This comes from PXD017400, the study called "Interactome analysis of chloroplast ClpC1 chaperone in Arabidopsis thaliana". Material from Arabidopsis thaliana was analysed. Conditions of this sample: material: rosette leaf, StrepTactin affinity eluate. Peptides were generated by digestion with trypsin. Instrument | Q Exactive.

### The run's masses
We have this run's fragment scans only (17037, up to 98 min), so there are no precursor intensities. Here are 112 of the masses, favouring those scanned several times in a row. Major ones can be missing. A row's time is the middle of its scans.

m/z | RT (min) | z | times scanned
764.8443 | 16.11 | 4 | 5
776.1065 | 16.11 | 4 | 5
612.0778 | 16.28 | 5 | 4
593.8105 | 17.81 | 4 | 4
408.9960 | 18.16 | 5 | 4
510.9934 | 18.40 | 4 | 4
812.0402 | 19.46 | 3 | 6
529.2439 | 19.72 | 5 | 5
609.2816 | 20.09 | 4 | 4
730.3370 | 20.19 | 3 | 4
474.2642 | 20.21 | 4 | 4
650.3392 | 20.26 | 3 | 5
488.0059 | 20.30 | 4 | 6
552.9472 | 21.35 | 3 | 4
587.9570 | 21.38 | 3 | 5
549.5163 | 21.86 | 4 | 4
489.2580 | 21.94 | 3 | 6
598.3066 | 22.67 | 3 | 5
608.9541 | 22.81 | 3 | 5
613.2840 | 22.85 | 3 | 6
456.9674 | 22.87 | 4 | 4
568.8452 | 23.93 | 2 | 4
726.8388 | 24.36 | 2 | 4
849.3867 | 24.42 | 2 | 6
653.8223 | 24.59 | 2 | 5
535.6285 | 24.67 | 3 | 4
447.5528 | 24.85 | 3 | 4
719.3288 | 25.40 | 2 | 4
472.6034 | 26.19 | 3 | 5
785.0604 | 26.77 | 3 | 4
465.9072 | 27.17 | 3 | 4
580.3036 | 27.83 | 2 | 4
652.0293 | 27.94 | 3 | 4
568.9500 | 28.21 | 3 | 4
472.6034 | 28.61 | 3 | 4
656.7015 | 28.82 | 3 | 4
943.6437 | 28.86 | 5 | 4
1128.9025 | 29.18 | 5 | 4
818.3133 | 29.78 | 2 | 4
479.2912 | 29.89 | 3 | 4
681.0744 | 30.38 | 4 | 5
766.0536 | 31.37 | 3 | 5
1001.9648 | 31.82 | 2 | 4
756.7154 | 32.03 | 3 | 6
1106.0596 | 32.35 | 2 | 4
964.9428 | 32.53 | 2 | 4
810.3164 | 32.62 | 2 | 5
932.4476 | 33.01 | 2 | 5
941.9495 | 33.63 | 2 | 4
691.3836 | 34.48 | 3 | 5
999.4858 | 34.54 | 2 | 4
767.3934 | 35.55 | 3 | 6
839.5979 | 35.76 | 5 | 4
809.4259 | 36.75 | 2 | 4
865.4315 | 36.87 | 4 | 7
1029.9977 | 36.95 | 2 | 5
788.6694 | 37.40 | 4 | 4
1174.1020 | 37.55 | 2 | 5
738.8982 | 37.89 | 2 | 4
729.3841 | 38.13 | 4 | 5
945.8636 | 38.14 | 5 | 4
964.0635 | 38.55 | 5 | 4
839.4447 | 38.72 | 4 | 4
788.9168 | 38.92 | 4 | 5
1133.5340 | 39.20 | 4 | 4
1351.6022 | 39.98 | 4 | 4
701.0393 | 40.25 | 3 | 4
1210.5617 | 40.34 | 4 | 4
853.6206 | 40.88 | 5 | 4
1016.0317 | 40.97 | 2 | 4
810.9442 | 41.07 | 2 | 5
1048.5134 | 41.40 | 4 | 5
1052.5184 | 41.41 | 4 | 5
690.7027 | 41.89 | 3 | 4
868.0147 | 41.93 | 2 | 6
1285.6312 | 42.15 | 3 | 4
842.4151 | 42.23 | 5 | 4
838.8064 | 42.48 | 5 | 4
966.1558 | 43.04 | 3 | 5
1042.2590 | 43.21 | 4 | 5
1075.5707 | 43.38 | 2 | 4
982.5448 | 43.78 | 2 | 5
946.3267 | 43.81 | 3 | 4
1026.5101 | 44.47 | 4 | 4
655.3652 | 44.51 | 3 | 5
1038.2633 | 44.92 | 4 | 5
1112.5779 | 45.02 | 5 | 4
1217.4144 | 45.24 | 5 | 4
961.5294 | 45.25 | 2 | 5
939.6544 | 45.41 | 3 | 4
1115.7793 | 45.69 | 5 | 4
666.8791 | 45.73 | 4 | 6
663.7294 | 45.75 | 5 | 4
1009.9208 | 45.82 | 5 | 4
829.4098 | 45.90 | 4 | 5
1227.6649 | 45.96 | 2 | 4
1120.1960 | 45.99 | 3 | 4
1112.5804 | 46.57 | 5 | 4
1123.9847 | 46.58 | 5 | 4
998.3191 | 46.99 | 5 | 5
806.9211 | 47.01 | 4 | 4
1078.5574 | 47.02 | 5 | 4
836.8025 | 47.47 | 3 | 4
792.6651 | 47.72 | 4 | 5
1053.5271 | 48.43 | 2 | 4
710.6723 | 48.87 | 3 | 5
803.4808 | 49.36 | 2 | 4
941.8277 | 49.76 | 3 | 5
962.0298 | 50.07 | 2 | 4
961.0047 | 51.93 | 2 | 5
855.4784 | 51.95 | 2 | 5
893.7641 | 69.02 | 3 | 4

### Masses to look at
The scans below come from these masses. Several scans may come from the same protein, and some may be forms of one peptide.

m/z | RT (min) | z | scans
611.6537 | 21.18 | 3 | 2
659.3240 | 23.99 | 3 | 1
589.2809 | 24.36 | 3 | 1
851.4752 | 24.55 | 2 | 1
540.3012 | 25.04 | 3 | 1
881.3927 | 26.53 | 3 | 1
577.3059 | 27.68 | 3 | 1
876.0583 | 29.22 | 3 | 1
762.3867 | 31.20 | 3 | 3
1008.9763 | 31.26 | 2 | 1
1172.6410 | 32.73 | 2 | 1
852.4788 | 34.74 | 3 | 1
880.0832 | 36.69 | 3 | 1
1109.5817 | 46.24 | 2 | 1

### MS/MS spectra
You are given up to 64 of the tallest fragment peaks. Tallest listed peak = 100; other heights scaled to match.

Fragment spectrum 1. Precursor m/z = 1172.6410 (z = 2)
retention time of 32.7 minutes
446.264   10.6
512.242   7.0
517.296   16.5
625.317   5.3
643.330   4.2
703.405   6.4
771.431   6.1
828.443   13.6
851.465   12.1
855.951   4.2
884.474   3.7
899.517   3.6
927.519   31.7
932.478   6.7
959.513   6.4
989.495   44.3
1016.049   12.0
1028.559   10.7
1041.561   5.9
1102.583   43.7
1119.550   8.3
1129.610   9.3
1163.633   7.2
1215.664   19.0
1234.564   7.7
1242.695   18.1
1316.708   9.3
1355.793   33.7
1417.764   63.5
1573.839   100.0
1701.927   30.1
Putative IDs:
#1 LAELSEKGVTTIIGGGDSVAAVEK - 99%
From: Phosphoglycerate kinase 1, chloroplastic (PGK1, Q9LD57)
Peak annotations: 446.264 is y4, 517.296 is y5, 703.405 is y7, 932.478 is y10, 989.495 is y11, 1102.583 is y12, 1215.664 is y13, 1316.708 is y14, 1417.764 is y15, 1573.839 is y17, 1701.927 is y18, 851.465 is y18^2+, 959.513 is y20^2+, 1016.049 is y21^2+, 643.330 is b6, 771.431 is b7, 828.443 is b8, 927.519 is b9, 1028.559 is b10, 1129.610 is b11, 1242.695 is b12, 1355.793 is b13, 625.317 is b6-H2O, 855.951 is b18-H2O^2+, 899.517 is a9, 1163.633 is precursor-H2O^2+

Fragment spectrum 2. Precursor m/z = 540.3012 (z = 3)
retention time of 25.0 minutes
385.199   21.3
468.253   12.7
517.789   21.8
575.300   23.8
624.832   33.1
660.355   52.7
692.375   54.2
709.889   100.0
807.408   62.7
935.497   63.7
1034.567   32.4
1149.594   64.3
Putative IDs:
#1 TVVAVDVKDTRPGYV - 99%
From: Late embryogenesis abundant protein At3g53040 (At3g53040, Q9LF88)
Peak annotations: 692.375 is y6, 807.408 is y7, 935.497 is y8, 468.253 is y8^2+, 1034.567 is y9, 517.789 is y9^2+, 1149.594 is y10, 575.300 is y10^2+, 624.832 is y11^2+, 660.355 is y12^2+, 709.889 is y13^2+

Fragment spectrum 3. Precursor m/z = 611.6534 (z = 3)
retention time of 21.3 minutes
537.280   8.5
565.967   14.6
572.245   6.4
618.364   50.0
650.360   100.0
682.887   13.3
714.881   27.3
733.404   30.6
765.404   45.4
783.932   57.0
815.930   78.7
Putative IDs:
#1 TTTTEPERPGLIGSVM[+15.9949]K - 90%
From: Late embryogenesis abundant protein At3g53040 (At3g53040, Q9LF88)
Peak annotations: 537.280 is y5, 650.360 is y6, 714.881 is y13^2+, 765.404 is y14^2+, 815.930 is y15^2+, 682.887 is y13-CH4SO^2+, 733.404 is y14-CH4SO^2+, 783.932 is y15-CH4SO^2+

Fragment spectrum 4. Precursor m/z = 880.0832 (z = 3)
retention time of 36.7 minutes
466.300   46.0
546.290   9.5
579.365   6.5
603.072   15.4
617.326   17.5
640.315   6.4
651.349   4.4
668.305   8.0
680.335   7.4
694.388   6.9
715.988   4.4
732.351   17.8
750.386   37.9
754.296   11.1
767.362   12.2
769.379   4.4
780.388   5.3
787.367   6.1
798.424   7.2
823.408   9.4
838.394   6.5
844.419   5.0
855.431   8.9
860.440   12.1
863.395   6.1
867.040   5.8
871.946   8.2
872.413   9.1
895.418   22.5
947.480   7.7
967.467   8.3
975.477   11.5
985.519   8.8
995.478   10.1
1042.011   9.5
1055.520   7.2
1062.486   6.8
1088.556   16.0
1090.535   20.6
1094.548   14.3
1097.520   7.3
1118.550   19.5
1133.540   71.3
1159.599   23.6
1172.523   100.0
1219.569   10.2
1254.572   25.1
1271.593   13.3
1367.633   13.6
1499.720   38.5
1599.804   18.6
Putative IDs:
#1 DSGLSDGSALHVDLVGGYYDAGDNIK - 90%
From: Endoglucanase 17 (At4g02290, O81416)
Peak annotations: 546.290 is y5, 617.326 is y6, 732.351 is y7, 895.418 is y8, 1172.523 is y11, 1271.593 is y12, 1499.720 is y14, 1133.540 is y22^2+, 1254.572 is b13, 1367.633 is b14, 872.413 is b18^2+, 995.478 is y19-NH3^2+

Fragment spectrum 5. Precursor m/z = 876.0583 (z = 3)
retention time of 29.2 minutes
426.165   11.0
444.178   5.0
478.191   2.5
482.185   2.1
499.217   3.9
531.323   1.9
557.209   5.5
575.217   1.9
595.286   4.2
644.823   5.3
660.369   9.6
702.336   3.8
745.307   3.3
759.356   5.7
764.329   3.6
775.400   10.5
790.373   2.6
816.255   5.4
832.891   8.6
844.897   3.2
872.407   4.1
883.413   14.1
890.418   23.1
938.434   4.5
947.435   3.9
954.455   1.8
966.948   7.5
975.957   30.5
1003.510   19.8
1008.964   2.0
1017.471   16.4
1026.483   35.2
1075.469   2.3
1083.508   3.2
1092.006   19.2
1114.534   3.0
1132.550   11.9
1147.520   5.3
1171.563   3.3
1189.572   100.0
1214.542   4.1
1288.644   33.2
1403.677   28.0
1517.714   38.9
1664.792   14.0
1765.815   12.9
Putative IDs:
#1 EADQMTGQTFNDVGEIDDEEKVR - 99%
From: Late embryogenesis abundant protein At3g53040 (At3g53040, Q9LF88)
Peak annotations: 531.323 is y4, 660.369 is y5, 775.400 is y6, 890.418 is y7, 1003.510 is y8, 1132.550 is y9, 1189.572 is y10, 595.286 is y10^2+, 1288.644 is y11, 644.823 is y11^2+, 1403.677 is y12, 702.336 is y12^2+, 1517.714 is y13, 759.356 is y13^2+, 1664.792 is y14, 832.891 is y14^2+, 1765.815 is y15, 883.413 is y15^2+, 947.435 is y16^2+, 975.957 is y17^2+, 1026.483 is y18^2+, 1092.006 is y19^2+, 444.178 is b4, 575.217 is b5, 872.407 is y7-H2O, 1114.534 is y9-H2O, 1171.563 is y10-H2O, 938.434 is y16-H2O^2+, 966.948 is y17-H2O^2+, 1017.471 is y18-H2O^2+, 1083.508 is y19-NH3^2+, 1147.520 is y20-NH3^2+, 426.165 is b4-H2O, 557.209 is b5-H2O, 478.191 is int TFND

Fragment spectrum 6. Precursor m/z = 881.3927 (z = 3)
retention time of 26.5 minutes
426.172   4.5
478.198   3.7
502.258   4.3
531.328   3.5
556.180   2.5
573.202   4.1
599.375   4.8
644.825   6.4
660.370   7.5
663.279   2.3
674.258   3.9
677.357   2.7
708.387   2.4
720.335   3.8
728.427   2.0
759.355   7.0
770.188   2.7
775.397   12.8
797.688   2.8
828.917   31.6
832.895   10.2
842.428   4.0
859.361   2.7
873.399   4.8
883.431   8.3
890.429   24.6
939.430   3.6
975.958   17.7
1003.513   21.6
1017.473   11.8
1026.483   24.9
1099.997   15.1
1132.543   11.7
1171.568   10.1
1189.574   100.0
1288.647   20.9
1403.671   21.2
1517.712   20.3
Compared with scan 5, the neutral mass is about 16.00 Da heavier. The peaks in common include that scan's y11, y11^2+, y12, y13, y13^2+, y14^2+, y17^2+ and y18^2+. Moved by the same mass, divided by the ion's charge: that scan's y19^2+ to 1099.997.
Putative IDs:
#1 EADQM[+15.9949]TGQTFNDVGEIDDEEKVR - 99%
From: Late embryogenesis abundant protein At3g53040 (At3g53040, Q9LF88)
Peak annotations: 531.328 is y4, 660.370 is y5, 775.397 is y6, 890.429 is y7, 1003.513 is y8, 502.258 is y8^2+, 1132.543 is y9, 1189.574 is y10, 1288.647 is y11, 644.825 is y11^2+, 1403.671 is y12, 1517.712 is y13, 759.355 is y13^2+, 832.895 is y14^2+, 975.958 is y17^2+, 1026.483 is y18^2+, 1099.997 is y19^2+, 873.399 is y7-NH3, 1171.568 is y10-H2O, 1017.473 is y18-H2O^2+, 573.202 is b5-H2O, 478.198 is int TFND

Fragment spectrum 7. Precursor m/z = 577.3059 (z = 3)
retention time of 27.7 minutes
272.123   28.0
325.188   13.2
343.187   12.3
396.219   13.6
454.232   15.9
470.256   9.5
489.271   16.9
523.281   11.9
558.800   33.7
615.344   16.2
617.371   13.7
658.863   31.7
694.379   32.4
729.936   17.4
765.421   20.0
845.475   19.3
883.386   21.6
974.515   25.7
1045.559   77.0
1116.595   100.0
Putative IDs:
#1 AEAAASLAAEDLKDINK - 99%
From: Late embryogenesis abundant protein At3g53040 (At3g53040, Q9LF88)
Peak annotations: 489.271 is y4, 617.371 is y5, 845.475 is y7, 974.515 is y8, 1045.559 is y9, 523.281 is y9^2+, 1116.595 is y10, 558.800 is y10^2+, 615.344 is y11^2+, 658.863 is y12^2+, 694.379 is y13^2+, 765.421 is y15^2+, 272.123 is b3

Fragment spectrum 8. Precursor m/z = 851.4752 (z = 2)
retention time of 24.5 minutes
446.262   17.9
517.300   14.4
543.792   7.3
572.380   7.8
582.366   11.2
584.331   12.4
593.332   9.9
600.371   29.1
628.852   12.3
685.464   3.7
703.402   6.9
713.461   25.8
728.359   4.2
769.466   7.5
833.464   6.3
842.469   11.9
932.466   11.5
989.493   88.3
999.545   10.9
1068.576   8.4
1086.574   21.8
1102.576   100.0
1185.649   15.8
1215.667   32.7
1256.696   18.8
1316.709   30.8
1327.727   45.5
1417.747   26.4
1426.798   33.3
Relative to scan 1, this peptide measures about 642.33 Da lighter. The peaks in common include scan 1's y5, y7, y10, y11, y12, y13, y14 and y15. Moved by the same mass: that scan's b12 to 600.371 (b6 here), b13 to 713.461 (b7 here).
Putative IDs:
#1 KGVTTIIGGGDSVAAVEK - 99%
From: Phosphoglycerate kinase 1, chloroplastic (PGK1, Q9LD57) (or a close relative)
Peak annotations: 446.262 is y4, 517.300 is y5, 703.402 is y7, 932.466 is y10, 989.493 is y11, 1102.576 is y12, 1215.667 is y13, 1316.709 is y14, 1417.747 is y15, 600.371 is b6, 713.461 is b7, 999.545 is b11, 1086.574 is b12, 543.792 is b12^2+, 1185.649 is b13, 593.332 is b13^2+, 1256.696 is b14, 628.852 is b14^2+, 1327.727 is b15, 1426.798 is b16, 582.366 is b6-H2O, 1068.576 is b12-H2O, 584.331 is b13-H2O^2+, 572.380 is a6, 685.464 is a7, 842.469 is precursor-H2O^2+

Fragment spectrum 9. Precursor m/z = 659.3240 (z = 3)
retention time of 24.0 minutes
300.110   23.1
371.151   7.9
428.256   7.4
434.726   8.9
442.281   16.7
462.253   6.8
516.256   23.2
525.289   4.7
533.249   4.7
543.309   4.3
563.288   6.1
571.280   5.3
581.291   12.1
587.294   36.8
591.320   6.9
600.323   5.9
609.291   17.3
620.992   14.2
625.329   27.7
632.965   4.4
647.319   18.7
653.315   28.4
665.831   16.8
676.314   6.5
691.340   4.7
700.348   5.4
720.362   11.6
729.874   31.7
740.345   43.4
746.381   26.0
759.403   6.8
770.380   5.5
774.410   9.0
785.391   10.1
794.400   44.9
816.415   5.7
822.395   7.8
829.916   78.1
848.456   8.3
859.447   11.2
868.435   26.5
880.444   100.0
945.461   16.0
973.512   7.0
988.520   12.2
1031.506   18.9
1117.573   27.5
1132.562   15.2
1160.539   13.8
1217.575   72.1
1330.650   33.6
Putative IDs:
#1 DTTAEKLGEYKDYTVDK - 99%
From: Late embryogenesis abundant protein At3g53040 (At3g53040, Q9LF88)
Peak annotations: 462.253 is y4, 625.329 is y5, 740.345 is y6, 868.435 is y7, 434.726 is y7^2+, 1031.506 is y8, 516.256 is y8^2+, 1160.539 is y9, 1217.575 is y10, 609.291 is y10^2+, 1330.650 is y11, 665.831 is y11^2+, 729.874 is y12^2+, 794.400 is y13^2+, 829.916 is y14^2+, 880.444 is y15^2+, 587.294 is y15^3+, 759.403 is b7, 816.415 is b8, 945.461 is b9, 676.314 is b12^2+, 785.391 is y13-H2O^2+, 371.151 is b4-H2O, 653.315 is precursor-H2O^3+

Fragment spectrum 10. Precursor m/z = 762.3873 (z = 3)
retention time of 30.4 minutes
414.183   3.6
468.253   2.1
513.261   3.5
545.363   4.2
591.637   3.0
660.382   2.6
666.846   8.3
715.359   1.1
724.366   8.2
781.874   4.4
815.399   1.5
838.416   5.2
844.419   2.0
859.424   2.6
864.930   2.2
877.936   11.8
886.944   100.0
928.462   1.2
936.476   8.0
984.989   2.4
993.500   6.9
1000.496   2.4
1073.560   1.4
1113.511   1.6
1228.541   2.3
Putative IDs:
#1 ADLNVPLDDNQTITDDTRIR - 90%
From: Phosphoglycerate kinase 1, chloroplastic (PGK1, Q9LD57)
Peak annotations: 660.382 is y5, 666.846 is y11^2+, 724.366 is y12^2+, 781.874 is y13^2+, 886.944 is y15^2+, 936.476 is y16^2+, 993.500 is y17^2+, 513.261 is b5, 859.424 is y7-NH3, 1073.560 is y9-NH3, 715.359 is y12-H2O^2+, 877.936 is y15-H2O^2+, 984.989 is y17-NH3^2+

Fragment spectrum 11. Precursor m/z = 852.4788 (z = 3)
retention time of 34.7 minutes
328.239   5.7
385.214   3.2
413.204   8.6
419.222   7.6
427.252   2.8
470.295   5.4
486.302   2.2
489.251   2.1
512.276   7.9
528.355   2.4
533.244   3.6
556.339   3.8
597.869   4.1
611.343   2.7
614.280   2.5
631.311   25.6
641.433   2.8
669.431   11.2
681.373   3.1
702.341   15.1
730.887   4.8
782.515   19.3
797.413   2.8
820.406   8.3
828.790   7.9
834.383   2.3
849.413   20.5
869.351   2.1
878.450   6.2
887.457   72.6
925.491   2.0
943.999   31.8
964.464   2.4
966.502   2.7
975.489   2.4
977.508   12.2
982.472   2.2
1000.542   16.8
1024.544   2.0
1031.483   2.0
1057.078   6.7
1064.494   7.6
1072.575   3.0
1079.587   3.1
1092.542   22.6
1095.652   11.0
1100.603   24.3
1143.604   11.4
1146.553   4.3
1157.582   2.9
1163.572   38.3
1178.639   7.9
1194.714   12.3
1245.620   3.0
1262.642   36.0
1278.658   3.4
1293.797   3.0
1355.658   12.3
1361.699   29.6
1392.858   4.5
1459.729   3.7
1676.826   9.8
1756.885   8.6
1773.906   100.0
Putative IDs:
#1 AKGVSLLLPTDVVVADKFAPDANSK - 99%
From: Phosphoglycerate kinase 1, chloroplastic (PGK1, Q9LD57)
Peak annotations: 419.222 is y4, 631.311 is y6, 702.341 is y7, 849.413 is y8, 977.508 is y9, 489.251 is y9^2+, 1092.542 is y10, 1163.572 is y11, 1262.642 is y12, 1361.699 is y13, 730.887 is y14^2+, 1676.826 is y16, 1773.906 is y17, 887.457 is y17^2+, 943.999 is y18^2+, 1000.542 is y19^2+, 1057.078 is y20^2+, 1100.603 is y21^2+, 1178.639 is y23^2+, 556.339 is b6, 669.431 is b7, 782.515 is b8, 1095.652 is b11, 1194.714 is b12, 597.869 is b12^2+, 1293.797 is b13, 1392.858 is b14, 614.280 is y6-NH3, 1146.553 is y11-NH3, 1245.620 is y12-NH3, 1756.885 is y17-NH3, 878.450 is y17-H2O^2+, 528.355 is a6, 641.433 is a7, 413.204 is int PTDV, 512.276 is int PTDVV, 611.343 is int PTDVVV

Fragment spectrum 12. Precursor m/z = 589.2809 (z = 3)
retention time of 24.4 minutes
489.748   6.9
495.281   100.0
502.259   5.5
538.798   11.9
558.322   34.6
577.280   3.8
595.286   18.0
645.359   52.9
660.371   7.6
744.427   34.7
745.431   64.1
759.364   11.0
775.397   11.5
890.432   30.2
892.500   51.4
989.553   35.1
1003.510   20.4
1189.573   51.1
Against scan 5, the neutral mass is about 860.33 Da lighter. The peaks in common include scan 5's y5, y6, y7, y8, y10, y10^2+ and y13^2+.
Putative IDs:
#1 TFNDVGEIDDEEKVR - 90%
From: Late embryogenesis abundant protein At3g53040 (At3g53040, Q9LF88)
Peak annotations: 660.371 is y5, 775.397 is y6, 890.432 is y7, 1003.510 is y8, 502.259 is y8^2+, 1189.573 is y10, 595.286 is y10^2+, 759.364 is y13^2+

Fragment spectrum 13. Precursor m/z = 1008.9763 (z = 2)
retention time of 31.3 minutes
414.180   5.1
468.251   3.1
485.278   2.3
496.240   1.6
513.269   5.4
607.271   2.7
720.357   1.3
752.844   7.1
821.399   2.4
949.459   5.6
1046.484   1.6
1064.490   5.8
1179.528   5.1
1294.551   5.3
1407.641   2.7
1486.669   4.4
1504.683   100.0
Putative IDs:
#1 ADLNVPLDDN[+0.9840]QTITDDTR - 98%
From: Phosphoglycerate kinase 1, chloroplastic (PGK1, Q9LD57)
Peak annotations: 607.271 is y5, 720.357 is y6, 821.399 is y7, 949.459 is y8, 1064.490 is y9, 1179.528 is y10, 1294.551 is y11, 1407.641 is y12, 1504.683 is y13, 752.844 is y13^2+, 513.269 is b5, 1046.484 is y9-H2O, 1486.669 is y13-H2O, 496.240 is b5-NH3, 485.278 is a5

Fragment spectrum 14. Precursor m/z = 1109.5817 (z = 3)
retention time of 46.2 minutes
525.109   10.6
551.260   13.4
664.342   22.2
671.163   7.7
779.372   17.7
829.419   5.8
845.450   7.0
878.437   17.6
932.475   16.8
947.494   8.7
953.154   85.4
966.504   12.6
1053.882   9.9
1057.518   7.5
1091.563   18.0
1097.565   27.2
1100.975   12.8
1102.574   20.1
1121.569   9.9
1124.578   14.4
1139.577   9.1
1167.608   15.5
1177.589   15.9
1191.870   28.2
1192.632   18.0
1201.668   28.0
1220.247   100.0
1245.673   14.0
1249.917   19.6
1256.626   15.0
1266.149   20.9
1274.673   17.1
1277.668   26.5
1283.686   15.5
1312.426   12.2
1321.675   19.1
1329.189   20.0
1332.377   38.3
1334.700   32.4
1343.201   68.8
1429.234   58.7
Putative IDs: unidentified

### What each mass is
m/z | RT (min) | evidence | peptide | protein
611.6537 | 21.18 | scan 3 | TTTTEPERPGLIGSVM[+15.9949]K | At3g53040
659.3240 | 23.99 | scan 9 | DTTAEKLGEYKDYTVDK | At3g53040
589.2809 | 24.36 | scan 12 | TFNDVGEIDDEEKVR | At3g53040
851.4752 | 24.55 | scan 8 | KGVTTIIGGGDSVAAVEK | PGK1 (or a close relative)
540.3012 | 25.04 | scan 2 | TVVAVDVKDTRPGYV | At3g53040
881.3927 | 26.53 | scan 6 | EADQM[+15.9949]TGQTFNDVGEIDDEEKVR | At3g53040
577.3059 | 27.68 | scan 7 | AEAAASLAAEDLKDINK | At3g53040
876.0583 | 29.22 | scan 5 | EADQMTGQTFNDVGEIDDEEKVR | At3g53040
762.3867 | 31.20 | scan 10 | ADLNVPLDDNQTITDDTRIR | PGK1
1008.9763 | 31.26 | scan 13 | ADLNVPLDDN[+0.9840]QTITDDTR | PGK1
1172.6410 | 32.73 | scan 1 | LAELSEKGVTTIIGGGDSVAAVEK | PGK1
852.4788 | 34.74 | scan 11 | AKGVSLLLPTDVVVADKFAPDANSK | PGK1
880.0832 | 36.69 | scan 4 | DSGLSDGSALHVDLVGGYYDAGDNIK | At4g02290
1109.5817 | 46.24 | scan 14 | no label | -

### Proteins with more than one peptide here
- Scans 1, 8, 10, 11 and 13: 5 peptides of Phosphoglycerate kinase 1, chloroplastic (PGK1, Q9LD57). These scans cover residues 99-118, 335-359 and 418-441 of its 481 residues. 1 of the peptides could also come from a close relative.
- Scans 2, 3, 5, 6, 7, 9 and 12: 6 peptides of Late embryogenesis abundant protein At3g53040 (At3g53040, Q9LF88). These scans cover residues 17-33, 44-60, 191-207, 429-443 and 449-471 of its 479 residues.